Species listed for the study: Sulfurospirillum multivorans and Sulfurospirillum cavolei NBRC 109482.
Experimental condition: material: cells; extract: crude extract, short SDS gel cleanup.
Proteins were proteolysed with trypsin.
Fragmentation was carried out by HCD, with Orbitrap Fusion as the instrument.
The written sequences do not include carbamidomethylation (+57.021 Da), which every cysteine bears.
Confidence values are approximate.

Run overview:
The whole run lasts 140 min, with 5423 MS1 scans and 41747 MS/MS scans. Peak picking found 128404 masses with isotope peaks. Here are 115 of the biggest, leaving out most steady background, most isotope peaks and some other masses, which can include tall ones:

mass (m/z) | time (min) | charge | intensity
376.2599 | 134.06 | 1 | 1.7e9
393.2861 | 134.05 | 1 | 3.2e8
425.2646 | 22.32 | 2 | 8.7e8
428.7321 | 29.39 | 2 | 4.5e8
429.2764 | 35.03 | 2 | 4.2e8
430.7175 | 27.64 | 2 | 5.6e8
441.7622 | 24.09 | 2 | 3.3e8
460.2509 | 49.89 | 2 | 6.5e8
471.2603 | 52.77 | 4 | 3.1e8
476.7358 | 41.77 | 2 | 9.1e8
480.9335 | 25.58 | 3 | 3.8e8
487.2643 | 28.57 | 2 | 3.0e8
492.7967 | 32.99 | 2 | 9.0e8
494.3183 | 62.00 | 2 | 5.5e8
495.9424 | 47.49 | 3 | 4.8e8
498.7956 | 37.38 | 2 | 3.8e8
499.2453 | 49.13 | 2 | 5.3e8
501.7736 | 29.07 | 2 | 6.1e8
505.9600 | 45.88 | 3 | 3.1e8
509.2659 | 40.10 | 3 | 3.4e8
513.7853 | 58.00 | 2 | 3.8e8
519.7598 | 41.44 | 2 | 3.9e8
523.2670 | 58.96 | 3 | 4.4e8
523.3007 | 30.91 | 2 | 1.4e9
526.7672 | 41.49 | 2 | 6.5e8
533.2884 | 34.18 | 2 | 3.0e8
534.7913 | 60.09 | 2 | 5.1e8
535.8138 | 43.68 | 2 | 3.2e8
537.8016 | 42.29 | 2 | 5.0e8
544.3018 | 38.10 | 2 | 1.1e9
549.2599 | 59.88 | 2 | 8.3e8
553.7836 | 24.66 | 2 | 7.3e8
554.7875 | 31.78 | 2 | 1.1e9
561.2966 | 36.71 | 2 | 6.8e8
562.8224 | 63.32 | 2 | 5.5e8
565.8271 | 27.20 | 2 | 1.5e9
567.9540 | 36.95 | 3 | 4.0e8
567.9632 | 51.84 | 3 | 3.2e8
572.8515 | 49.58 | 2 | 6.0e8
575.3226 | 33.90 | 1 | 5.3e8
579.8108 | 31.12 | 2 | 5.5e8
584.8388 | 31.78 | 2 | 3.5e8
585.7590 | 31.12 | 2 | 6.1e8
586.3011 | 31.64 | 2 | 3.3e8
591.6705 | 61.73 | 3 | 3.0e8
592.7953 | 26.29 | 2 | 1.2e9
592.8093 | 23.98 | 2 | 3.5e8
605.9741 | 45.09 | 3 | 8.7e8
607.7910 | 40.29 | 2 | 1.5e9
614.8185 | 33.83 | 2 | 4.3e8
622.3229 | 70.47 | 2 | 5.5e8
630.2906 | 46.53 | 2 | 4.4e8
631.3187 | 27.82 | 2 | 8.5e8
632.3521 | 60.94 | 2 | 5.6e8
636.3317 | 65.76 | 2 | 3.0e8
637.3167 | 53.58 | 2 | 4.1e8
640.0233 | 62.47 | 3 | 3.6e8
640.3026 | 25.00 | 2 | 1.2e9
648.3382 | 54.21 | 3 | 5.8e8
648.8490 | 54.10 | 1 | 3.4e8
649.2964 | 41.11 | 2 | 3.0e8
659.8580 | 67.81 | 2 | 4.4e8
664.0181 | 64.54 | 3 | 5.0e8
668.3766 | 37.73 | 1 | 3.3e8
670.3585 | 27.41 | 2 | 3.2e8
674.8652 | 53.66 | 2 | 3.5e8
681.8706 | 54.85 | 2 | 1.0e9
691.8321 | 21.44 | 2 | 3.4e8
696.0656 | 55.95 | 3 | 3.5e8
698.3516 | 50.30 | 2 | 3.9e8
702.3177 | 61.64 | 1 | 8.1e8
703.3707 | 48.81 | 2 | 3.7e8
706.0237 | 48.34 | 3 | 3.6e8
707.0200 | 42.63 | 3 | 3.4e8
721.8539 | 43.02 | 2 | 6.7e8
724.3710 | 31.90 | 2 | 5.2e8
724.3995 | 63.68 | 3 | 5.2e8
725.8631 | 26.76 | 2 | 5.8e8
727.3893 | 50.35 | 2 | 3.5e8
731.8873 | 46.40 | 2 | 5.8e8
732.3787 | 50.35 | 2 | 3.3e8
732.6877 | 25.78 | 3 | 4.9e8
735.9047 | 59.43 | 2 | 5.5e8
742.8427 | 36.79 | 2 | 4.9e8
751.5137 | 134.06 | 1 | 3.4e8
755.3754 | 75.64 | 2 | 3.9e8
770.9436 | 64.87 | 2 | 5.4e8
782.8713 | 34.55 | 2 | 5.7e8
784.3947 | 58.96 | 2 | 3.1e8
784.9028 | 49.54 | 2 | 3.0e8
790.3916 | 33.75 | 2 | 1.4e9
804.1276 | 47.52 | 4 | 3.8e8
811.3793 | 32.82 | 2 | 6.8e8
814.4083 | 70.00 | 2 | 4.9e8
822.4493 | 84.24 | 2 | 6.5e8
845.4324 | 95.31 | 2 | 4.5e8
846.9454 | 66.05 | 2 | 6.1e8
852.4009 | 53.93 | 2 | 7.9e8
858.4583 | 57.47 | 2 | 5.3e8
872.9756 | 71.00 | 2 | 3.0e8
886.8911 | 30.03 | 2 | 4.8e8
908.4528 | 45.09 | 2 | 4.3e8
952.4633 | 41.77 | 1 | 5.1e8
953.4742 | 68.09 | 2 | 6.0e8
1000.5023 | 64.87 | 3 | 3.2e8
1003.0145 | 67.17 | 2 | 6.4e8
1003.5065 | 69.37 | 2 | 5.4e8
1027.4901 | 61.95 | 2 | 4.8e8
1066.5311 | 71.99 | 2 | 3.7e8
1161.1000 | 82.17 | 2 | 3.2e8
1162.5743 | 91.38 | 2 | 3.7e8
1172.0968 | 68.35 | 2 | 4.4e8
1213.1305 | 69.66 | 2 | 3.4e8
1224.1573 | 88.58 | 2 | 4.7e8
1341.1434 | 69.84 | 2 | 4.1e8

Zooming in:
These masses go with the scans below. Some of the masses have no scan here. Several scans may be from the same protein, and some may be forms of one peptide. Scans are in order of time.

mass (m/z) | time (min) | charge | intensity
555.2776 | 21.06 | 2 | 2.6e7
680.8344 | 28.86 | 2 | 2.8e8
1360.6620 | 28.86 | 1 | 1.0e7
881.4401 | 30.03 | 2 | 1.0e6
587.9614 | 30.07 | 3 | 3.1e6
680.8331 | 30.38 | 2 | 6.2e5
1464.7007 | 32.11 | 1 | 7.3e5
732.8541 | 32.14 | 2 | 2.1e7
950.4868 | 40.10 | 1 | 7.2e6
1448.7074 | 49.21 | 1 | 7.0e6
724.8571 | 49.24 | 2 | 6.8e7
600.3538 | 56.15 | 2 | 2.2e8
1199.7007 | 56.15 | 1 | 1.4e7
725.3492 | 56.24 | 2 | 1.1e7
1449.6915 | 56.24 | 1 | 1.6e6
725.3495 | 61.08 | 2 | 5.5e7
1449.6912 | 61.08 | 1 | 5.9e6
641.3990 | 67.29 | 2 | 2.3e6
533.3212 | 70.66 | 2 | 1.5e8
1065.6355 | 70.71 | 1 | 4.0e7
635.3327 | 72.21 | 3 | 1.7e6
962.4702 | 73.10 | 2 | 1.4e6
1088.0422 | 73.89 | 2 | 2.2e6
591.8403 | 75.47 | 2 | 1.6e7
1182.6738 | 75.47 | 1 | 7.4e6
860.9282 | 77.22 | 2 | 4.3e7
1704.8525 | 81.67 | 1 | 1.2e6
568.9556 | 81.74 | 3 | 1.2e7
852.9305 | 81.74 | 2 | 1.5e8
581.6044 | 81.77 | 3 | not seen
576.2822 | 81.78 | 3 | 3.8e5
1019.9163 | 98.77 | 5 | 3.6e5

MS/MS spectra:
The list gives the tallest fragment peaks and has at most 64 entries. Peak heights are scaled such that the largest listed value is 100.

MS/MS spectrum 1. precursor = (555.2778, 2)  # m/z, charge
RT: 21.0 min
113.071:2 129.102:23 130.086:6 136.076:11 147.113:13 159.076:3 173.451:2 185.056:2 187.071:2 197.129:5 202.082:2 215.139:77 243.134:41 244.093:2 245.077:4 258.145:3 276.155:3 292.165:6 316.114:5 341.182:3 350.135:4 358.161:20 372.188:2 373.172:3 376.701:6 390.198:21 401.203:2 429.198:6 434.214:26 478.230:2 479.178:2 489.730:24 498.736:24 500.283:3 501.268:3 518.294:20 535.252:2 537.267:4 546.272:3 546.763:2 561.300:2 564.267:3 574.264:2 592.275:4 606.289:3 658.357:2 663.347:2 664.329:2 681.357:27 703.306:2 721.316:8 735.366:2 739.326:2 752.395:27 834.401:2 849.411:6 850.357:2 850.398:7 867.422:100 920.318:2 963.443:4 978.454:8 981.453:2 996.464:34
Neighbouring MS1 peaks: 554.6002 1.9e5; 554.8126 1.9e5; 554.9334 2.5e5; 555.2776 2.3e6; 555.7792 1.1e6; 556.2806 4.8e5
Putative IDs:
  TGFQASELEK: 0.65
  something unlisted: 0.35
Protein: Copper-transporting ATPase (CFH80_04340, A0A2D3WHG8), if the peptide is right
Assigned peaks: 129.10 y1-H2O, 130.09 y1-NH3, 147.11 y1, 159.08 b2, 258.15 y2-H2O, 276.16 y2, 546.27 p-H2O++, 546.76 p-NH3++, 574.26 b6-H2O, 592.28 b6, 703.31 b7-H2O, 721.32 b7, 834.40 b8, 963.44 b9

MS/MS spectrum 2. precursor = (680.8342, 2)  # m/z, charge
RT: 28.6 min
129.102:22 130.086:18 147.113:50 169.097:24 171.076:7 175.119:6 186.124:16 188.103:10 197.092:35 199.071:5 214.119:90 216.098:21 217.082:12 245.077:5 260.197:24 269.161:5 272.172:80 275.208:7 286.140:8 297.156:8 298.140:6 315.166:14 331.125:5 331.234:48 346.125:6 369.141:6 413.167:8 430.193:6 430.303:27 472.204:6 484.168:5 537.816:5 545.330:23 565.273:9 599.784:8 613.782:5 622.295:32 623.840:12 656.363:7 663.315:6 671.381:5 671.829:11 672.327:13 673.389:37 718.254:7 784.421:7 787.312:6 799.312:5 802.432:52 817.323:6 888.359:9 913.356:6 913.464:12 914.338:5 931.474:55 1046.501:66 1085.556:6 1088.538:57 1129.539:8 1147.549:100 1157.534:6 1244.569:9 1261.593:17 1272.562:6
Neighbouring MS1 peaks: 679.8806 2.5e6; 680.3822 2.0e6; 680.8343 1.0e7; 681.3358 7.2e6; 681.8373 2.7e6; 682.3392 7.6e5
Putative IDs:
  VNTDEEQDVAIK: 0.99
Protein: Thioredoxin (trx, A0AA86AJ72)
Assigned peaks: 129.10 y1-H2O, 130.09 y1-NH3, 147.11 y1, 186.12 a2, 188.10 int NT-CO, 197.09 b2-NH3, 199.07 int TD-H2O, 214.12 b2, 216.10 int NT, 217.08 int TD, 245.08 int DE, 260.20 y2, 286.14 int DVA, 297.16 b3-H2O, 298.14 b3-NH3, 315.17 b3, 331.13 int NTD, 331.23 y3, 346.13 int TDE, 413.17 b4-NH3, 430.19 b4, 430.30 y4, 472.20 int EQDV, 545.33 y5, 565.27 y10-H2O++, 622.30 y11-H2O++, 656.36 y6-NH3, 671.83 p-H2O++, 672.33 p-NH3++, 673.39 y6, 784.42 y7-H2O, 799.31 b7-NH3, 802.43 y7, 913.36 b8-H2O, 913.46 y8-H2O, 914.34 b8-NH3, 931.47 y8, 1046.50 y9, 1129.54 y10-H2O, 1147.55 y10, 1244.57 y11-NH3, 1261.59 y11

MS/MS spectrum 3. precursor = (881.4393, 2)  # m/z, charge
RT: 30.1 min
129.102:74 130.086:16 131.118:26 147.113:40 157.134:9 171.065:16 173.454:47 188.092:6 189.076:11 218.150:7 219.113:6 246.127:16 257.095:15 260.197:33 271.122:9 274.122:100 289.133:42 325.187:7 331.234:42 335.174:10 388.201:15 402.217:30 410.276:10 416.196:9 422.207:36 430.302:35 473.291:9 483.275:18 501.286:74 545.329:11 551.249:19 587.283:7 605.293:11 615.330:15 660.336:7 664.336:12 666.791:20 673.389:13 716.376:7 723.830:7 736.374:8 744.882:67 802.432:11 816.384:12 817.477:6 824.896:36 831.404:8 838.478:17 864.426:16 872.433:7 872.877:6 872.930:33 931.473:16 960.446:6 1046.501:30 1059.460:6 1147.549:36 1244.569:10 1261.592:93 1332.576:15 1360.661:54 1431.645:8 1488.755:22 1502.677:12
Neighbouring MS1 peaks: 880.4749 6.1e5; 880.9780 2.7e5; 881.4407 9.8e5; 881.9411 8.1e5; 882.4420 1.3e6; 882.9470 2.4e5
Compared with scan 2, the neutral mass is about 401.21 Da heavier. Recurring here: that scan's y4, y5, y6, y7, y8, y9, y10 and y11. Moved by the same mass: that scan's b2 to 615.33 (b5 here), b3 to 716.38 (b6 here), b4 to 831.40 (b7 here).
Putative IDs:
  ICKVNTDEEQDVAIK: 0.99
Protein: Thioredoxin (trx, A0AA86AJ72)
Assigned peaks: 129.10 y1-H2O, 130.09 y1-NH3, 147.11 y1, 246.13 a2, 260.20 y2, 274.12 b2, 289.13 int CK, 331.23 y3, 388.20 int CKV, 402.22 b3, 430.30 y4, 473.29 a4, 483.28 b4-H2O, 501.29 b4, 545.33 y5, 615.33 b5, 666.79 b11++, 673.39 y6, 716.38 b6, 736.37 y13-NH3++, 744.88 y13++, 802.43 y7, 816.38 y14-NH3++, 824.90 y14++, 831.40 b7, 872.43 p-H2O++, 872.93 p-NH3++, 931.47 y8, 960.45 b8, 1046.50 y9, 1147.55 y10, 1244.57 y11-NH3, 1261.59 y11, 1332.58 b11, 1360.66 y12, 1431.65 b12, 1488.76 y13, 1502.68 b13

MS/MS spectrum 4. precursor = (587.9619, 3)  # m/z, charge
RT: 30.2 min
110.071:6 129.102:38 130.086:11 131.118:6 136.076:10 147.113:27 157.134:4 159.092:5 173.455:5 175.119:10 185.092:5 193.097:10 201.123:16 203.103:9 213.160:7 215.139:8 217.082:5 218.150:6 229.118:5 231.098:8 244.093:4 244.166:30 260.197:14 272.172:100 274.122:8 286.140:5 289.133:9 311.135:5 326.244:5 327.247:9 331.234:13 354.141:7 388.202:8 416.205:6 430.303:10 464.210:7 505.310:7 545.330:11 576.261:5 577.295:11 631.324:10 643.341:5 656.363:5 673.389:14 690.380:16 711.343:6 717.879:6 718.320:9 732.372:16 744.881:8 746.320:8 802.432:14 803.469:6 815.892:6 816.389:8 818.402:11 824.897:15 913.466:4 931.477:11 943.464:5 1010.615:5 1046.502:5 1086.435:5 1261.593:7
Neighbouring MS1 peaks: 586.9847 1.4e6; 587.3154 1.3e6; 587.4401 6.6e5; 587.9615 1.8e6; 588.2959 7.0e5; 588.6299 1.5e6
The same neutral mass as scan 3, at another charge and at about the same time. The peaks in common include that scan's y5, y6, y7, y8, y9, y11, y13++ and y14++.
Putative IDs:
  ICKVNTDEEQDVAIK: 0.99
Protein: Thioredoxin (trx, A0AA86AJ72)
Assigned peaks: 129.10 y1-H2O, 130.09 y1-NH3, 147.11 y1, 193.10 b3-NH3++, 260.20 y2, 274.12 b2, 286.14 int DVA, 331.23 y3, 388.20 int CKV, 416.21 b7++, 430.30 y4, 545.33 y5, 656.36 y6-NH3, 673.39 y6, 744.88 y13++, 802.43 y7, 815.89 y14-H2O++, 816.39 y14-NH3++, 824.90 y14++, 913.47 y8-H2O, 931.48 y8, 1046.50 y9, 1261.59 y11

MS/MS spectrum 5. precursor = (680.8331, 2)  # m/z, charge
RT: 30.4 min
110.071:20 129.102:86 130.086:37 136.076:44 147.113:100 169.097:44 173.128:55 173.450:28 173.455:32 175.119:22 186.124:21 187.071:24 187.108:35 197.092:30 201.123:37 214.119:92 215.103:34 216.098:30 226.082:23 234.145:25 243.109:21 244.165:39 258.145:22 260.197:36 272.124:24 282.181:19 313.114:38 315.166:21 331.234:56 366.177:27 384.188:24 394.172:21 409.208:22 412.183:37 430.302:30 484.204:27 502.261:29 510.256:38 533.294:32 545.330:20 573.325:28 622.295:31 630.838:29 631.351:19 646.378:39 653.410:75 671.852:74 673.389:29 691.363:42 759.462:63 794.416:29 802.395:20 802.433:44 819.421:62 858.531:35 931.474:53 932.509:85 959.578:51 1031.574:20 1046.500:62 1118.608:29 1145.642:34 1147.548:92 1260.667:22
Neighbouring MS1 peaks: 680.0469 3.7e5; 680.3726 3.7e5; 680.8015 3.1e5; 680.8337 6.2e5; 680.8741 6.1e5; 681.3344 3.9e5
Same precursor as scan 2, but 2 min later. The peaks in common include that scan's y3, y4, y5, y6, y7, y8, y9 and y10.
Putative IDs:
  VNTDEEQDVAIK: 0.99
Protein: Thioredoxin (trx, A0AA86AJ72)
Assigned peaks: 129.10 y1-H2O, 130.09 y1-NH3, 147.11 y1, 186.12 a2, 197.09 b2-NH3, 214.12 b2, 260.20 y2, 315.17 b3, 331.23 y3, 412.18 b4-H2O, 430.30 y4, 545.33 y5, 622.30 y11-H2O++, 673.39 y6, 802.43 y7, 931.47 y8, 1046.50 y9, 1147.55 y10
Probable second peptide in the scan: VDGETVLIEKEK, 2+, precursor 680.38. Ions: 215.10 b2, 272.12 b3, 533.29 y4, 646.38 y5, 759.46 y6, 858.53 y7, 959.58 y8, 1145.64 y10, 1260.67 y11

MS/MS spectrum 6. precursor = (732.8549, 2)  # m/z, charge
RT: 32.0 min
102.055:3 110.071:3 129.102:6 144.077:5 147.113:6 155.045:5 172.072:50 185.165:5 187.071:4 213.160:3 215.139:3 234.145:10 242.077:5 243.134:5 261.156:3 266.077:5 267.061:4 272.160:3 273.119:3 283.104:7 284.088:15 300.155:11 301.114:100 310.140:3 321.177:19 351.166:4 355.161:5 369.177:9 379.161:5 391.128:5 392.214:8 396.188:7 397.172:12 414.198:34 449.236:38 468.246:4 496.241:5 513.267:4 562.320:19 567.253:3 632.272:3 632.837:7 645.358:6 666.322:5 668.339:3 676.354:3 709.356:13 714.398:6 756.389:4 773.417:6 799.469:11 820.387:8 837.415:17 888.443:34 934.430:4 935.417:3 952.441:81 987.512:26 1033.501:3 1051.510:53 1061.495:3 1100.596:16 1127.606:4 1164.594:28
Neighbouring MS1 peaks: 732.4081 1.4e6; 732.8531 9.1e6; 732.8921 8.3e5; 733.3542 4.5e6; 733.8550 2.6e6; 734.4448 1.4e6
Putative IDs:
  NGELVDQM(+15.99)IGASSK: 0.99
Protein: Thioredoxin (trx, A0AA86AJ72)
Assigned peaks: 102.06 imm(E), 129.10 y1-H2O, 144.08 a2, 147.11 y1, 155.05 b2-NH3, 172.07 b2, 185.17 int LV-CO, 187.07 int GE, 213.16 int LV, 215.14 int EL-CO, 234.15 y2, 243.13 int EL, 273.12 a3, 283.10 b3-H2O, 284.09 b3-NH3, 300.16 int GEL, 301.11 b3, 321.18 y3, 391.13 int DQM(+15.99), 392.21 y4, 396.19 b4-H2O, 397.17 b4-NH3, 414.20 b4, 449.24 y5, 496.24 b5-NH3, 513.27 b5, 562.32 y6, 645.36 y7-CH4SO, 709.36 y7, 773.42 y8-CH4SO, 820.39 y8-NH3, 837.42 y8, 888.44 y9-CH4SO, 934.43 y9-H2O, 935.42 y9-NH3, 952.44 y9, 987.51 y10-CH4SO, 1033.50 y10-H2O, 1051.51 y10, 1100.60 y11-CH4SO, 1164.59 y11

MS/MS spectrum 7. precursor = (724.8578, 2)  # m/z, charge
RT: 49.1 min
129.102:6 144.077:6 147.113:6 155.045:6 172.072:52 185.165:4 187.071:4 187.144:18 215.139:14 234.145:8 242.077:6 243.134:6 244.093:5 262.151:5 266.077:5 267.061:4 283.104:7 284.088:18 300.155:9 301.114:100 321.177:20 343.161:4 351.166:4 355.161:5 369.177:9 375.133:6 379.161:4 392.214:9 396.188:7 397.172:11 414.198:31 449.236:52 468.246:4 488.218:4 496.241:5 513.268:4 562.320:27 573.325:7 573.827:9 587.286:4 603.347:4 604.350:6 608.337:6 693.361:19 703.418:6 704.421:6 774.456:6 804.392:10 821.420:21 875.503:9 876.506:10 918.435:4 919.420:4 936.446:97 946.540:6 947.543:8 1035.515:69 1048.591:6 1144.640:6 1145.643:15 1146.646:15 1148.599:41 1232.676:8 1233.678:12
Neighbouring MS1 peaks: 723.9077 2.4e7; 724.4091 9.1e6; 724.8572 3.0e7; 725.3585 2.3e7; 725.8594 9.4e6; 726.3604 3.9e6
Relative to scan 6, this peptide measures about 15.99 Da lighter. Shared peaks include scan 6's b4, b5, y1, y2, y3, y4, y5 and y6. Moved by the same mass: that scan's y7 to 693.36, y8 to 821.42, y9 to 936.45, y10 to 1035.52, y11 to 1148.60.
Putative IDs:
  NGELVDQMIGASSK: 0.99
Protein: Thioredoxin (trx, A0AA86AJ72)
Assigned peaks: 129.10 y1-H2O, 144.08 a2, 147.11 y1, 155.05 b2-NH3, 172.07 b2, 187.07 int GE, 215.14 int EL-CO, 234.15 y2, 243.13 int EL, 244.09 int DQ, 283.10 b3-H2O, 284.09 b3-NH3, 300.16 int GEL, 301.11 b3, 321.18 y3, 343.16 int VDQ, 375.13 int DQM, 392.21 y4, 396.19 b4-H2O, 397.17 b4-NH3, 414.20 b4, 449.24 y5, 488.22 int DQMI, 496.24 b5-NH3, 513.27 b5, 562.32 y6, 693.36 y7, 804.39 y8-NH3, 821.42 y8, 918.44 y9-H2O, 919.42 y9-NH3, 936.45 y9, 1035.52 y10, 1148.60 y11

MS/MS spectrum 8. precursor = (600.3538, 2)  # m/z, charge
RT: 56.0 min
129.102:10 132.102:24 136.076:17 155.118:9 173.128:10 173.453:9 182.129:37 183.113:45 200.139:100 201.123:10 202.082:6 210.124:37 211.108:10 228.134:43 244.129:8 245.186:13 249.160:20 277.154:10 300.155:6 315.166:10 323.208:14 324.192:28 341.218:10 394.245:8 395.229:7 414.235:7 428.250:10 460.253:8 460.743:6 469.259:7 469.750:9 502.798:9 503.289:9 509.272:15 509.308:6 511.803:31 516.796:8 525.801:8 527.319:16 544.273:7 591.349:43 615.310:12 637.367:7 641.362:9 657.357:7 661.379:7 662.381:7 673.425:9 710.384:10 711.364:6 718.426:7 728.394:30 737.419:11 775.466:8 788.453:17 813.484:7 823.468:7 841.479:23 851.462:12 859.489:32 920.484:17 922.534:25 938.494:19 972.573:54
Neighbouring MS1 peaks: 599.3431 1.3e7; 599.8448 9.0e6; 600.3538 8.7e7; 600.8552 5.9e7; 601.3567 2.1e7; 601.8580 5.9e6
Putative IDs:
  QVLADKVNSLL: 0.99
Protein: Thioredoxin (trx, A0AA86AJ72)
Assigned peaks: 132.10 y1, 173.13 int SL-CO, 183.11 int SL-H2O, 200.14 a2, 201.12 int SL, 202.08 int NS, 210.12 b2-H2O, 211.11 b2-NH3, 228.13 b2, 244.13 int DK, 245.19 y2, 300.16 int LAD, 315.17 int ADK, 323.21 b3-H2O, 324.19 b3-NH3, 341.22 b3, 394.25 b4-H2O, 395.23 b4-NH3, 414.24 int ADKV, 428.25 y4-H2O, 469.26 b9-H2O++, 469.75 b9-NH3++, 509.27 b5-H2O, 525.80 b10-H2O++, 527.32 y5-H2O, 591.35 p-H2O++, 637.37 b6-H2O, 673.43 y6, 737.42 b7-NH3, 788.45 y7, 841.48 y8-H2O, 851.46 b8-NH3, 859.49 y8, 938.49 b9-NH3, 972.57 y9

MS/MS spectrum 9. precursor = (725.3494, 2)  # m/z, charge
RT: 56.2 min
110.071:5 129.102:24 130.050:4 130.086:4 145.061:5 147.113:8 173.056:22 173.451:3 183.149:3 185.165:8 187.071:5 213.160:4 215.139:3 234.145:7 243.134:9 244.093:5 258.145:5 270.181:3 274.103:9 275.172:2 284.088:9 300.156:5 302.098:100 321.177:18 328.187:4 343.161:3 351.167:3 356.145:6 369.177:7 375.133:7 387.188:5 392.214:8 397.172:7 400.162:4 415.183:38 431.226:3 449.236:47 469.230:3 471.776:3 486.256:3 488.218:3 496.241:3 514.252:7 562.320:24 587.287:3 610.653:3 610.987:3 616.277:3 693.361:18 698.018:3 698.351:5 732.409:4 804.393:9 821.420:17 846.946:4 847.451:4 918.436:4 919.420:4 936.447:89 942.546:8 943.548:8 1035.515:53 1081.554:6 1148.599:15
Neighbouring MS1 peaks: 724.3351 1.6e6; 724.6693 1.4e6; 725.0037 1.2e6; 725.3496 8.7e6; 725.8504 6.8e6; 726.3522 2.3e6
Compared with scan 7, the neutral mass is about 0.98 Da heavier. Shared peaks include that scan's y4, y5, y6, y7, y8, y9, y10 and y11. Shifted by that mass: that scan's b2 to 173.06, b3 to 302.10, b4 to 415.18, b5 to 514.25.
Putative IDs:
  N(+0.98)GELVDQMIGASSK: 0.99
Protein: Thioredoxin (trx, A0AA86AJ72)
Assigned peaks: 129.10 y1-H2O, 130.09 y1-NH3, 145.06 a2, 147.11 y1, 173.06 b2, 185.17 int LV-CO, 187.07 int GE, 213.16 int LV, 215.14 int EL-CO, 234.15 y2, 243.13 int EL, 244.09 int DQ, 274.10 a3, 284.09 b3-H2O, 300.16 int GEL, 302.10 b3, 321.18 y3, 328.19 int LVD, 343.16 int VDQ, 375.13 int DQM, 387.19 a4, 392.21 y4, 397.17 b4-H2O, 415.18 b4, 431.23 y5-H2O, 449.24 y5, 486.26 a5, 488.22 int DQMI, 496.24 b5-H2O, 514.25 b5, 562.32 y6, 693.36 y7, 804.39 y8-NH3, 821.42 y8, 918.44 y9-H2O, 919.42 y9-NH3, 936.45 y9, 1035.52 y10, 1148.60 y11

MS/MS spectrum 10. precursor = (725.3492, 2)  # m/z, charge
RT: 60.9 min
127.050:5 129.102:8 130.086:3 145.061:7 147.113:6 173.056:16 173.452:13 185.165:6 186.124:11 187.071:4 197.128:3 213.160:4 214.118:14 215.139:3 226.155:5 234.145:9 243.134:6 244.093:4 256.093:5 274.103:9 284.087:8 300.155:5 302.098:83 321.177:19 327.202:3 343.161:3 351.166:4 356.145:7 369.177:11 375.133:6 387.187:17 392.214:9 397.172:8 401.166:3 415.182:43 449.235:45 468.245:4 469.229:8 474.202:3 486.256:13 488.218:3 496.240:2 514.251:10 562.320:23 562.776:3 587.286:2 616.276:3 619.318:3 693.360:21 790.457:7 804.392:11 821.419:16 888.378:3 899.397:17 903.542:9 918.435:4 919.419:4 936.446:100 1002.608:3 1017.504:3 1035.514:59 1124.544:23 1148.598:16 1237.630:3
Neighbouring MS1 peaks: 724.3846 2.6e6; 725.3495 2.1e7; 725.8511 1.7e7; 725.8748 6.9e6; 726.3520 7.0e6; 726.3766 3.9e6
Same precursor as scan 9, but 5 min later. The peaks in common include that scan's y4, y5, y6, y7, y8, y9, y10 and y11.
Putative IDs:
  N(+0.98)GELVDQMIGASSK: 0.99
Protein: Thioredoxin (trx, A0AA86AJ72)
Assigned peaks: 129.10 y1-H2O, 130.09 y1-NH3, 145.06 a2, 147.11 y1, 173.06 b2, 185.17 int LV-CO, 187.07 int GE, 213.16 int LV, 215.14 int EL-CO, 234.15 y2, 243.13 int EL, 244.09 int DQ, 274.10 a3, 284.09 b3-H2O, 300.16 int GEL, 302.10 b3, 321.18 y3, 343.16 int VDQ, 375.13 int DQM, 387.19 a4, 392.21 y4, 397.17 b4-H2O, 415.18 b4, 449.24 y5, 474.20 int VDQM, 486.26 a5, 488.22 int DQMI, 496.24 b5-H2O, 514.25 b5, 562.32 y6, 693.36 y7, 804.39 y8-NH3, 821.42 y8, 888.38 b8, 918.44 y9-H2O, 919.42 y9-NH3, 936.45 y9, 1017.50 y10-H2O, 1035.51 y10, 1148.60 y11

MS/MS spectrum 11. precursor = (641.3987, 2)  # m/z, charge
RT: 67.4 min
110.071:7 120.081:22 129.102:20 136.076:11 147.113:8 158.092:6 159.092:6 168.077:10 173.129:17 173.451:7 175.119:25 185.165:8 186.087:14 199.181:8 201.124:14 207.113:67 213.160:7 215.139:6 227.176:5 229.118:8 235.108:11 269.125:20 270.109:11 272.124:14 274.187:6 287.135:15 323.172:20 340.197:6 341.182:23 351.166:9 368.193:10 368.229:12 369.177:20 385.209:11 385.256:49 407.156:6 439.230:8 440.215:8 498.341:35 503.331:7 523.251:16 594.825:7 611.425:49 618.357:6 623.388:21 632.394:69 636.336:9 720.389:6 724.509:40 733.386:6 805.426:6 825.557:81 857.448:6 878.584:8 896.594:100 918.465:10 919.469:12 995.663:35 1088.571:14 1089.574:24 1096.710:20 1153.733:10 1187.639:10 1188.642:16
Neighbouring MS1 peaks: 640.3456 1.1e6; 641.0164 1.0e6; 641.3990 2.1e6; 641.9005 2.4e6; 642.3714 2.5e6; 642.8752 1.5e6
Putative IDs:
  QGTVATLLLPLR: 0.99
Protein: histidine kinase (SMUL_0313, A0AA86DYP2)
Assigned peaks: 158.09 a2, 168.08 b2-H2O, 173.13 int TV-CO, 175.12 y1, 186.09 b2, 199.18 int LL-CO, 201.12 int TV, 215.14 int TL, 227.18 int LL, 269.13 b3-H2O, 270.11 b3-NH3, 287.14 b3, 368.19 b4-H2O, 368.23 y3-NH3, 369.18 b4-NH3, 385.26 y3, 439.23 b5-H2O, 440.22 b5-NH3, 498.34 y4, 611.43 y5, 632.39 p-H2O++, 724.51 y6, 825.56 y7, 878.58 y8-H2O, 896.59 y8, 995.66 y9, 1096.71 y10, 1153.73 y11
Probable second peptide in the scan: SFGDVLIVGLNADDSIKR, 3+, precursor 640.35. Ions: 235.11 b2, 407.16 b4, 503.33 y4, 618.36 y5, 733.39 y6, 918.47 y8, 1088.57 y10, 1187.64 y11

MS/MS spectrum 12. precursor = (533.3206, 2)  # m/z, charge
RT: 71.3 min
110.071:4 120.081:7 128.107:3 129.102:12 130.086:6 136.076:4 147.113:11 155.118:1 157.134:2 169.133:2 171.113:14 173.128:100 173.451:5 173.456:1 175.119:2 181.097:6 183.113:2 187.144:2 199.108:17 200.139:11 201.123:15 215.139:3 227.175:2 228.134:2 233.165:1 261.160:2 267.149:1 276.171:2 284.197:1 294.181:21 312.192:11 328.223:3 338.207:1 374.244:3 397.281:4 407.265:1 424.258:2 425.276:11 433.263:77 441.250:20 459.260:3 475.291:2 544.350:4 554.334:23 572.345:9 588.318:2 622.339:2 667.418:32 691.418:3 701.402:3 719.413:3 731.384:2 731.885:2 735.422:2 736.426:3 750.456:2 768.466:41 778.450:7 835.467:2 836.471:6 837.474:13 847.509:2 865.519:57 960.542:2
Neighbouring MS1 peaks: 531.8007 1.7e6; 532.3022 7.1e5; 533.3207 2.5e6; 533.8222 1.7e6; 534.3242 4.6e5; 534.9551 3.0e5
Putative IDs:
  SIPTILFFK: 0.99
Protein: Thioredoxin (trx, A0AA86AJ72)
Assigned peaks: 120.08 imm(F), 129.10 y1-H2O, 130.09 y1-NH3, 147.11 y1, 171.11 int PT-CO, 173.13 a2, 181.10 int PT-H2O, 183.11 b2-H2O, 187.14 int TI-CO, 199.11 int PT, 201.12 b2, 215.14 int TI, 227.18 int IL, 233.17 int LF-CO, 261.16 int LF, 276.17 y2-H2O, 294.18 y2, 312.19 int IPT, 328.22 int TIL, 374.24 int ILF, 424.26 y7-H2O++, 425.28 int IPTI, 433.26 y7++, 441.25 y3, 475.29 int TILF, 554.33 y4, 572.35 int PTILF, 667.42 y5, 719.41 int PTILFF, 750.46 y6-H2O, 768.47 y6, 847.51 y7-H2O, 865.52 y7

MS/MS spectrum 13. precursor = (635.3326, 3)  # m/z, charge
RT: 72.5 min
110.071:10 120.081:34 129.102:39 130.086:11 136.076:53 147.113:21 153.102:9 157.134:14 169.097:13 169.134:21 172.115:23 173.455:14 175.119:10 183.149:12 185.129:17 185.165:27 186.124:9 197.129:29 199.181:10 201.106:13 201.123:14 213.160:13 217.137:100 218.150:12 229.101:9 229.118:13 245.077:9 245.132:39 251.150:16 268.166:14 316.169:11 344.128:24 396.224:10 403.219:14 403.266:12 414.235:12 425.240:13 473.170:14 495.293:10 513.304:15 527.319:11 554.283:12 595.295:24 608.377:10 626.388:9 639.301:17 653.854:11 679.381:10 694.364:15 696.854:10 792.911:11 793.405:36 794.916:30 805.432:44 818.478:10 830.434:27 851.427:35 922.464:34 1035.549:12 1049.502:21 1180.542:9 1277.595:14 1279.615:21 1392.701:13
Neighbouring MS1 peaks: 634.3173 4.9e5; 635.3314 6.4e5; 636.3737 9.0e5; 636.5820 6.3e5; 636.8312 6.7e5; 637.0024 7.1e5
Putative IDs:
  MIAPVIDELAGDFEGKAK: 0.99
Protein: Thioredoxin (trx, A0AA86AJ72)
Assigned peaks: 120.08 imm(F), 129.10 y1-H2O, 130.09 y1-NH3, 147.11 y1, 201.12 y2-NH3, 217.14 a2, 218.15 y2, 245.13 b2, 268.17 int APV, 316.17 b3, 403.27 y4, 425.24 int PVID, 554.28 int PVIDE, 679.38 y6, 696.85 y13++, 794.92 y15++, 830.43 y16++, 851.43 y8, 922.46 y9, 1035.55 y10, 1279.62 y12, 1392.70 y13

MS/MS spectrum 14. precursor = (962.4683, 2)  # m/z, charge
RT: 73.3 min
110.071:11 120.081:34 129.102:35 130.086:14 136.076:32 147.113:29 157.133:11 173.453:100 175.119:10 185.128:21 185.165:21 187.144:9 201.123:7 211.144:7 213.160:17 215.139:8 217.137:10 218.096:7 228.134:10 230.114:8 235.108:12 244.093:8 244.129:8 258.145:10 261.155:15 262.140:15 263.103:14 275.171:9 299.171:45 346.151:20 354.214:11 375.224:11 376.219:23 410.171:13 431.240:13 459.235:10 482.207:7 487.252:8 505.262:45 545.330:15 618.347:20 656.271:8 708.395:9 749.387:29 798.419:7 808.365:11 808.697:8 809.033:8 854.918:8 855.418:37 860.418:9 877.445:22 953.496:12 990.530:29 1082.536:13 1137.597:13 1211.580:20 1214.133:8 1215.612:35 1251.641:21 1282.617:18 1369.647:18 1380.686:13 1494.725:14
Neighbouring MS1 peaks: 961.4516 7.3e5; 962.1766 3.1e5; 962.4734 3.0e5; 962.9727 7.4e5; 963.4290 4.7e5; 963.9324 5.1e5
Putative IDs:
  LANMNENFLQMIETQK: 0.99
Protein: histidine kinase (SMUL_0313, A0AA86DYP2)
Assigned peaks: 120.08 imm(F), 129.10 y1-H2O, 130.09 y1-NH3, 147.11 y1, 157.13 a2, 185.13 b2, 258.15 y2-NH3, 275.17 y2, 299.17 b3, 376.22 y3, 487.25 y4-H2O, 505.26 y4, 618.35 y5, 656.27 b6-NH3, 749.39 y6, 860.42 y7-NH3, 877.45 y7, 990.53 y8, 1137.60 y9, 1251.64 y10, 1380.69 y11, 1494.73 y12

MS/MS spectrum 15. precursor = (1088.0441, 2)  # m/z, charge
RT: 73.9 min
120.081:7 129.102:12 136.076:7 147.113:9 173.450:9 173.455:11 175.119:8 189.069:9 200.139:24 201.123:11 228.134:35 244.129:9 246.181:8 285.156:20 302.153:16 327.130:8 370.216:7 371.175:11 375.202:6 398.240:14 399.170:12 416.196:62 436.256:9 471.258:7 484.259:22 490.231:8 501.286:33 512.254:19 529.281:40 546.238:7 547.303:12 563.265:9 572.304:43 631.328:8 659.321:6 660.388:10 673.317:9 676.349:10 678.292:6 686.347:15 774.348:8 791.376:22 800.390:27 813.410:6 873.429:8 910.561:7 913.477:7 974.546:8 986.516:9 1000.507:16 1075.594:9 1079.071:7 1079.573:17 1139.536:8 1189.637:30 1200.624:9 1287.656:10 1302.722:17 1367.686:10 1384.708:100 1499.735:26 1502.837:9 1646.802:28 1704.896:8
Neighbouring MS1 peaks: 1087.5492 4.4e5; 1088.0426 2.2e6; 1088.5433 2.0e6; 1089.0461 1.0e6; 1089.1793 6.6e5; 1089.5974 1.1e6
Putative IDs:
  MGINIFDPSLSSINNPNDVK: 0.99
Protein: histidine kinase (SMUL_0313, A0AA86DYP2)
Assigned peaks: 120.08 imm(F), 129.10 y1-H2O, 147.11 y1, 189.07 b2, 200.14 int IN-CO, 201.12 int SL, 228.13 int IN, 246.18 y2, 285.16 int GIN, 302.15 b3, 327.13 int PND, 375.20 int NIF, 398.24 int GINI, 399.17 b4-NH3, 416.20 b4, 490.23 int NIFD, 501.29 a5, 512.25 b5-NH3, 529.28 b5, 572.30 y5, 659.32 b6-NH3, 676.35 b6, 686.35 y6, 774.35 b7-NH3, 791.38 b7, 800.39 y7, 913.48 y8, 1000.51 y9, 1200.62 y11, 1287.66 y12, 1367.69 y13-NH3, 1384.71 y13, 1499.74 y14, 1646.80 y15

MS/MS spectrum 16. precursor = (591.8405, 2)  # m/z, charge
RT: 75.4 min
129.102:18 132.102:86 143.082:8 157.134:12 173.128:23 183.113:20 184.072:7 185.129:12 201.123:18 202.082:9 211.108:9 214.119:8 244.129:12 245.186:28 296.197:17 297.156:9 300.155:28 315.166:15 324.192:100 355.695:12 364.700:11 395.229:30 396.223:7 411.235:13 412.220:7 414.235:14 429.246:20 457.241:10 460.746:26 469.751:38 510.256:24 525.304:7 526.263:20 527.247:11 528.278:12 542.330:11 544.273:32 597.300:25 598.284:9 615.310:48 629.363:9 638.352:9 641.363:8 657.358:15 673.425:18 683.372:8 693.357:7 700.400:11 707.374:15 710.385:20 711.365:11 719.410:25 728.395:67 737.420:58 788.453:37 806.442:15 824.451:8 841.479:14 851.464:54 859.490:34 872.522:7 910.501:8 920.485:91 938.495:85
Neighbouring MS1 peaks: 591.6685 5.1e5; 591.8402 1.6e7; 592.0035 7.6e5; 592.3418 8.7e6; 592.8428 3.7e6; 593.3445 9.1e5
Against scan 8, this peptide measures about 17.03 Da lighter. Recurring here: that scan's y1, y2, y6, y7 and y8. Moved by the same mass: that scan's b2 to 211.11, b3 to 324.19.
Putative IDs:
  (-17.03)-QVLADKVNSLL: 0.99
Protein: Thioredoxin (trx, A0AA86AJ72)
Assigned peaks: 132.10 y1, 157.13 int LA-CO, 173.13 int SL-CO, 183.11 a2, 184.07 int NS-H2O, 185.13 int LA, 201.12 int SL, 202.08 int NS, 211.11 b2, 214.12 int VN, 244.13 int DK, 245.19 y2, 296.20 a3, 300.16 int LAD, 315.17 int ADK, 324.19 b3, 395.23 b4, 414.24 int ADKV, 429.25 int KVNS, 457.24 int DKVN, 460.75 b9-H2O++, 469.75 b9++, 510.26 b5, 638.35 b6, 673.43 y6, 719.41 b7-H2O, 737.42 b7, 788.45 y7, 841.48 y8-H2O, 851.46 b8, 859.49 y8, 910.50 a9, 920.49 b9-H2O, 938.50 b9

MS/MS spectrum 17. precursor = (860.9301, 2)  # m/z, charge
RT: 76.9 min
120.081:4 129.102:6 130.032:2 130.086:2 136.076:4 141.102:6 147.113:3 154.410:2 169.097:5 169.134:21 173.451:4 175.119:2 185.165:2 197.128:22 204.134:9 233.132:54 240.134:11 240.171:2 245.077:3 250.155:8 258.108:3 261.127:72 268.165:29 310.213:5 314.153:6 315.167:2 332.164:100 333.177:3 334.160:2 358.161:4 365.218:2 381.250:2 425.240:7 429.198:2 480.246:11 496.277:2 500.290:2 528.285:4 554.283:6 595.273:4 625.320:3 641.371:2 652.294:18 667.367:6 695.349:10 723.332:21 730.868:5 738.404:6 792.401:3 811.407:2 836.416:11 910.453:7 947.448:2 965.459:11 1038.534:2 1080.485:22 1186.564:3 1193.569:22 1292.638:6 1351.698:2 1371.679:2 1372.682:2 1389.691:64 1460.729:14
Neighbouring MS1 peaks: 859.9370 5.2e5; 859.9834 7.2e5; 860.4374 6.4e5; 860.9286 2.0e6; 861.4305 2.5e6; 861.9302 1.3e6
Putative IDs:
  M(+15.99)IAPVIDELAGDFEGK: 0.99
Protein: Thioredoxin (trx, A0AA86AJ72)
Assigned peaks: 120.08 imm(F), 129.10 y1-H2O, 130.09 y1-NH3, 141.10 int AP-CO, 147.11 y1, 169.10 int AP, 197.13 b2-CH4SO, 204.13 y2, 233.13 a2, 245.08 int DE, 261.13 b2, 268.17 b3-CH4SO, 310.21 int PVI, 314.15 b3-H2O, 315.17 y3-H2O, 332.16 b3, 333.18 y3, 358.16 int IDE, 365.22 b4-CH4SO, 381.25 int IAPV, 425.24 int PVID, 429.20 int DELA, 480.25 y4, 500.29 a5, 528.29 b5, 554.28 int PVIDE, 595.27 y5, 641.37 b6, 652.29 y6, 667.37 int PVIDEL, 695.35 y13++, 723.33 y7, 730.87 y14++, 836.42 y8, 947.45 y9-H2O, 965.46 y9, 1080.49 y10, 1193.57 y11, 1292.64 y12, 1371.68 y13-H2O, 1372.68 y13-H2O isotope, 1389.69 y13, 1460.73 y14
Probable second peptide in the scan: DAAIAELVQHAADELR, 2+, precursor 861.44. Ions: 175.12 y1, 258.11 b3, 811.41 y7, 1038.53 y9, 1351.70 y12

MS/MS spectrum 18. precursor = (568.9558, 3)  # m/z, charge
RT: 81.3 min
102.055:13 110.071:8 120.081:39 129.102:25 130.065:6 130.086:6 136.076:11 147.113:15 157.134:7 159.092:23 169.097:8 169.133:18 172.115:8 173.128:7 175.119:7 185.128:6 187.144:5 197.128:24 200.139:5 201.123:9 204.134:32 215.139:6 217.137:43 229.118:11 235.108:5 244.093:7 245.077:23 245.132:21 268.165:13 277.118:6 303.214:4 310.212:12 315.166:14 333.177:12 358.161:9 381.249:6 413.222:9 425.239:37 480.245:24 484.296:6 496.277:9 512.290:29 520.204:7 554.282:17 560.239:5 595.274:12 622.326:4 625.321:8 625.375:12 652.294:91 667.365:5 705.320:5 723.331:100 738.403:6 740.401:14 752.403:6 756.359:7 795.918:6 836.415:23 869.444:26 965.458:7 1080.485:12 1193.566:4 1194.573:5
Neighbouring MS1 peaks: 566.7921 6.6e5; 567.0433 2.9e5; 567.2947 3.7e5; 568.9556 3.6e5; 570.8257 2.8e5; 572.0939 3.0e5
Compared with scan 17, the neutral mass is about 16.00 Da lighter. The peaks in common include that scan's y4, y5, y6, y7, y8, y9, y10 and y11. Moved by the same mass: that scan's b2 to 245.13, b5 to 512.29, b6 to 625.38.
Putative IDs:
  MIAPVIDELAGDFEGK: 0.99
Protein: Thioredoxin (trx, A0AA86AJ72)
Assigned peaks: 102.06 imm(E), 120.08 imm(F), 129.10 y1-H2O, 130.09 y1-NH3, 147.11 y1, 157.13 int IA-CO, 169.10 int AP, 169.13 int PV-CO, 185.13 int IA, 197.13 int PV, 201.12 int ID-CO, 204.13 y2, 217.14 a2, 229.12 int ID, 244.09 int AGD, 245.08 int DE, 245.13 b2, 268.17 int APV, 277.12 int FE, 310.21 int PVI, 315.17 y3-H2O, 333.18 y3, 358.16 int IDE, 381.25 int IAPV, 413.22 b4, 425.24 int PVID, 480.25 y4, 484.30 a5, 512.29 b5, 554.28 int PVIDE, 595.27 y5, 625.38 b6, 652.29 y6, 667.37 int PVIDEL, 705.32 y7-H2O, 723.33 y7, 740.40 b7, 836.42 y8, 869.44 b8, 965.46 y9, 1080.49 y10, 1193.57 y11, 1194.57 y11 isotope

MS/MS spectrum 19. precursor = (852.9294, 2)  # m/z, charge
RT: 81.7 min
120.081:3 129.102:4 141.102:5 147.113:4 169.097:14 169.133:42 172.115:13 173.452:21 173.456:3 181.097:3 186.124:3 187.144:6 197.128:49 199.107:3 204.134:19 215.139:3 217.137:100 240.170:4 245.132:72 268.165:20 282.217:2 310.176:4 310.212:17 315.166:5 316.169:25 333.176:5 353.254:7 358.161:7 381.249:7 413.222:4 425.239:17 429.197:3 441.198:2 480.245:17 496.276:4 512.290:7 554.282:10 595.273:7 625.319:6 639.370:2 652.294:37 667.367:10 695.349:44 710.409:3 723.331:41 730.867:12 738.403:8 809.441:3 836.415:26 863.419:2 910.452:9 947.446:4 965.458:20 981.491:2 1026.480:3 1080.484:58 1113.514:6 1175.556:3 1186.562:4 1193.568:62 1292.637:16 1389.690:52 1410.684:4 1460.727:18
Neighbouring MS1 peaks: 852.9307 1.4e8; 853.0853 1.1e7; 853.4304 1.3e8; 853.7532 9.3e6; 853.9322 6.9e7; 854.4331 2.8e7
Same neutral mass as scan 18, at another charge and at about the same time. The peaks in common include scan 18's y4, y5, y6, y7, y8, y9, y10 and y11.
Putative IDs:
  MIAPVIDELAGDFEGK: 0.99
Protein: Thioredoxin (trx, A0AA86AJ72)
Assigned peaks: 120.08 imm(F), 129.10 y1-H2O, 141.10 int AP-CO, 147.11 y1, 169.10 int AP, 169.13 int PV-CO, 186.12 y2-H2O, 197.13 int PV, 204.13 y2, 217.14 a2, 245.13 b2, 268.17 int APV, 310.21 int PVI, 315.17 y3-H2O, 316.17 b3, 333.18 y3, 358.16 int IDE, 381.25 int IAPV, 413.22 b4, 425.24 int PVID, 429.20 int DELA, 480.25 y4, 512.29 b5, 554.28 int PVIDE, 595.27 y5, 652.29 y6, 667.37 int PVIDEL, 695.35 y13++, 723.33 y7, 730.87 y14++, 836.42 y8, 947.45 y9-H2O, 965.46 y9, 1080.48 y10, 1175.56 y11-H2O, 1193.57 y11, 1292.64 y12, 1389.69 y13, 1460.73 y14

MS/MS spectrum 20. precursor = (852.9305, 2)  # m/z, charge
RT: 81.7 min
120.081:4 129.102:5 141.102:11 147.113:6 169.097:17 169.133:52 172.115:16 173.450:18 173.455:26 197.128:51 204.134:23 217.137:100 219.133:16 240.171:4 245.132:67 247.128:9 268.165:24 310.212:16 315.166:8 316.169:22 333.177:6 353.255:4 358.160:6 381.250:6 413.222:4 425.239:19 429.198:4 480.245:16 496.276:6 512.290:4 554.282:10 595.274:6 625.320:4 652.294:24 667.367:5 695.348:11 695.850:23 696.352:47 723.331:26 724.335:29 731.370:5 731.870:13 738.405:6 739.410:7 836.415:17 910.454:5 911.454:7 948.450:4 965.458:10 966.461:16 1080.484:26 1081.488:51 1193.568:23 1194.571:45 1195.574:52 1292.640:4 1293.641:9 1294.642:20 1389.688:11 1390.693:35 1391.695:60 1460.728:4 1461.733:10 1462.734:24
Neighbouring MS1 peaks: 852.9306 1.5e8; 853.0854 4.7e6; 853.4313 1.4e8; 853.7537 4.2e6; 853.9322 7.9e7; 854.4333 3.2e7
The same neutral mass as scan 18, at another charge and at about the same time. Shared peaks include that scan's y4, y5, y6, y7, y8, y9, y10 and y11.
Putative IDs:
  MIAPVIDELAGDFEGK: 0.99
Protein: Thioredoxin (trx, A0AA86AJ72)
Assigned peaks: 120.08 imm(F), 129.10 y1-H2O, 147.11 y1, 204.13 y2, 217.14 a2, 245.13 b2, 268.17 int APV, 310.21 int PVI, 315.17 y3-H2O, 316.17 b3, 333.18 y3, 358.16 int IDE, 381.25 int IAPV, 413.22 b4, 425.24 int PVID, 429.20 int DELA, 480.25 y4, 512.29 b5, 554.28 int PVIDE, 595.27 y5, 652.29 y6, 667.37 int PVIDEL, 695.35 y13++, 723.33 y7, 836.42 y8, 965.46 y9, 1080.48 y10, 1193.57 y11, 1292.64 y12, 1389.69 y13, 1460.73 y14

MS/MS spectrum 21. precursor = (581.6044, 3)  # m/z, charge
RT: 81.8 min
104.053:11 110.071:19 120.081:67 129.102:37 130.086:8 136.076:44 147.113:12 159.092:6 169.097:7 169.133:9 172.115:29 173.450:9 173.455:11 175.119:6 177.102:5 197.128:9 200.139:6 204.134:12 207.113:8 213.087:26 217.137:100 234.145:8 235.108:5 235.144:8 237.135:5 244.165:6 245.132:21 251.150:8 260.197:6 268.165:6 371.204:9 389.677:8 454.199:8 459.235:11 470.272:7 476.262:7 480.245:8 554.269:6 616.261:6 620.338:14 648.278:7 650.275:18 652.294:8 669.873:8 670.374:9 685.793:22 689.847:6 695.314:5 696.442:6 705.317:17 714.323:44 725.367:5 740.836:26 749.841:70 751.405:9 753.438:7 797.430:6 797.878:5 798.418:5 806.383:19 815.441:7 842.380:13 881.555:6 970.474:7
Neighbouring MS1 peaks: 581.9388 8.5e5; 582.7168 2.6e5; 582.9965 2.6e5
Relative to scan 20, the neutral mass is about 37.94 Da heavier. The peaks in common include that scan's b2, y1, y2, y4 and y6. Shifted by that mass, divided by the ion's charge: scan 20's y13++ to 714.32.
Putative IDs:
  MIAPVIDELAGDFEGK and a calcium ion in place of two protons (+37.947 Da), position not fixed by the fragments: 0.90
Protein: Thioredoxin (trx, A0AA86AJ72)
Assigned peaks: 104.05 imm(M), 120.08 imm(F), 129.10 y1-H2O, 130.09 y1-NH3, 147.11 y1, 169.10 int AP, 169.13 int PV-CO, 197.13 int PV, 204.13 y2, 217.14 a2, 245.13 b2, 268.17 int APV, 480.25 y4, 616.26 y11++, 652.29 y6, 705.32 y7-H2O, 714.32 y13++, 740.84 y14-H2O++, 749.84 y14++, 806.38 y15++

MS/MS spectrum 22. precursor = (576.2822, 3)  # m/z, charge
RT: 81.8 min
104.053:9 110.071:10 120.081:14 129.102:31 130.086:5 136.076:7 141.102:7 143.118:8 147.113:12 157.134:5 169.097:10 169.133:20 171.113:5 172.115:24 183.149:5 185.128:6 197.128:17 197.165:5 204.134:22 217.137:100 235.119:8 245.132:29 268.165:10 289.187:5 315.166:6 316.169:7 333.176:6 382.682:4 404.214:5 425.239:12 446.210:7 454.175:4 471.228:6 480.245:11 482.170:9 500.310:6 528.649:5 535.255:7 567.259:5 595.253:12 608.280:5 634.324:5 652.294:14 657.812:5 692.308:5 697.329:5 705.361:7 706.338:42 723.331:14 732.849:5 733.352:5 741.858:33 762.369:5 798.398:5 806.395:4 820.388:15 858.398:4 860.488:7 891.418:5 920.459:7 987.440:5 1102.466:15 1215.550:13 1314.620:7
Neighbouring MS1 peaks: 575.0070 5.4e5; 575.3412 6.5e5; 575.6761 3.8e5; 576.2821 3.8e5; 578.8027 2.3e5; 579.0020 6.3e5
Compared with scan 20, the neutral mass is about 21.98 Da heavier. Recurring here: that scan's b2, b3, y1, y2, y3, y4, y6 and y7. Moved by the same mass, divided by the ion's charge: that scan's y10 to 1102.47, y11 to 1215.55, y12 to 1314.62, y13++ to 706.34.
Putative IDs:
  MIAPVIDELAGDFEGK with a sodium ion in place of a proton (+21.982 Da) (unlocalised): 0.90
Protein: Thioredoxin (trx, A0AA86AJ72)
Assigned peaks: 104.05 imm(M), 120.08 imm(F), 129.10 y1-H2O, 130.09 y1-NH3, 141.10 int AP-CO, 147.11 y1, 157.13 int IA-CO, 169.10 int AP, 169.13 int PV-CO, 185.13 int IA, 197.13 int PV, 204.13 y2, 217.14 a2, 245.13 b2, 268.17 int APV, 315.17 y3-H2O, 316.17 b3, 333.18 y3, 471.23 y13+++, 480.25 y4, 608.28 y11++, 652.29 y6, 657.81 y12++, 697.33 y13-H2O++, 706.34 y13++, 723.33 y7, 732.85 y14-H2O++, 733.35 y14-H2O++ isotope, 741.86 y14++, 798.40 y15++, 891.42 b8, 1102.47 y10, 1215.55 y11, 1314.62 y12

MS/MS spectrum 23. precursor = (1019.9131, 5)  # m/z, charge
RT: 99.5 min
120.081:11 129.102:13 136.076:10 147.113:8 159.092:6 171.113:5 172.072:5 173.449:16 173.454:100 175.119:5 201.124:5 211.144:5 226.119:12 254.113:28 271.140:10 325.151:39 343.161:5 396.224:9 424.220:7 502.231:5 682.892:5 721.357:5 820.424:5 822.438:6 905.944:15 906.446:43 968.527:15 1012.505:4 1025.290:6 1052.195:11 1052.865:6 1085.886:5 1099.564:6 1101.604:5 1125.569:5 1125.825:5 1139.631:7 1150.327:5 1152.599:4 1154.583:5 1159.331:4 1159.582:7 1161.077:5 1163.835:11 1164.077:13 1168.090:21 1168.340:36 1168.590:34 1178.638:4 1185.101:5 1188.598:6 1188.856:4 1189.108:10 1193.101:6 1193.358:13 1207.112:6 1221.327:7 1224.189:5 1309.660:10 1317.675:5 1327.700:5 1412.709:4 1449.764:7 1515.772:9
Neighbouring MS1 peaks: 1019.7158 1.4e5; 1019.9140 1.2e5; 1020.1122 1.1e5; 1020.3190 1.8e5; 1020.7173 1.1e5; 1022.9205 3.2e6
Putative IDs: unknown

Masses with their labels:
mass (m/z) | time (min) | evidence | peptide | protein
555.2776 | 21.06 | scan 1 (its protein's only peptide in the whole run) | TGFQASELEK (uncertain) | Copper-transporting ATPase (A0A2D3WHG8), if the peptide is right (rests on one peptide)
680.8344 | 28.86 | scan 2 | VNTDEEQDVAIK | trx
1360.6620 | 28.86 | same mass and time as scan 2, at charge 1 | VNTDEEQDVAIK | trx
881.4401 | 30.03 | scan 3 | ICKVNTDEEQDVAIK | trx
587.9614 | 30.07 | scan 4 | ICKVNTDEEQDVAIK | trx
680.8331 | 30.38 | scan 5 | VNTDEEQDVAIK | trx
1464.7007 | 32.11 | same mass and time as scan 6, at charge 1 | NGELVDQM(+15.99)IGASSK | trx
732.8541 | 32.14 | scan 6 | NGELVDQM(+15.99)IGASSK | trx
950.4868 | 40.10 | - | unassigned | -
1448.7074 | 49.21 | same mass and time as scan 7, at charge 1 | NGELVDQMIGASSK | trx
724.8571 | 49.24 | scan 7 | NGELVDQMIGASSK | trx
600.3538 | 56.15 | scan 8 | QVLADKVNSLL | trx
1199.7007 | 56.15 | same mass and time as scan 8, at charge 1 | QVLADKVNSLL | trx
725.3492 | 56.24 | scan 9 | N(+0.98)GELVDQMIGASSK | trx
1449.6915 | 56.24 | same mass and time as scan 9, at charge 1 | N(+0.98)GELVDQMIGASSK | trx
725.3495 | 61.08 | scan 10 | N(+0.98)GELVDQMIGASSK | trx
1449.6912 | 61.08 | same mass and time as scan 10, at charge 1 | N(+0.98)GELVDQMIGASSK | trx
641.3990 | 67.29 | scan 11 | QGTVATLLLPLR | histidine kinase (A0AA86DYP2)
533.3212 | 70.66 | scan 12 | SIPTILFFK | trx
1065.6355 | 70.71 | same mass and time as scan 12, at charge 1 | SIPTILFFK | trx
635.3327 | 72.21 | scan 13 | MIAPVIDELAGDFEGKAK | trx
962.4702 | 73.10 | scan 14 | LANMNENFLQMIETQK | histidine kinase (A0AA86DYP2)
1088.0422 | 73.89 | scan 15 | MGINIFDPSLSSINNPNDVK | histidine kinase (A0AA86DYP2)
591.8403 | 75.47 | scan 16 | (-17.03)-QVLADKVNSLL | trx
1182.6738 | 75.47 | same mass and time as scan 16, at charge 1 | (-17.03)-QVLADKVNSLL | trx
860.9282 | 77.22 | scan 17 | M(+15.99)IAPVIDELAGDFEGK | trx
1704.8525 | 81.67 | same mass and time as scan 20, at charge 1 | MIAPVIDELAGDFEGK | trx
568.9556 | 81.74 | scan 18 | MIAPVIDELAGDFEGK | trx
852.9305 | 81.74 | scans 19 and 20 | MIAPVIDELAGDFEGK | trx
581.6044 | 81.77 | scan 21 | MIAPVIDELAGDFEGK, carrying a calcium ion in place of two protons (+37.947 Da) at an undetermined site | trx
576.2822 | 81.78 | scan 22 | MIAPVIDELAGDFEGK with a sodium ion in place of a proton (+21.982 Da) (unlocalised) | trx
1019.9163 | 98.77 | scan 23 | unassigned | -

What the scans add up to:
- Scans 2, 3, 4, 5, 6, 7, 8, 9, 10, 12, 13, 16, 17, 18, 19, 20, 21 and 22: 7 peptides of Thioredoxin (trx, A0AA86AJ72). These scans cover residues 35-67 and 72-105 of its 105 residues.
- Scans 11, 14 and 15: 3 peptides of histidine kinase (SMUL_0313, A0AA86DYP2). These scans cover residues 49-68, 161-176 and 406-417 of its 421 residues.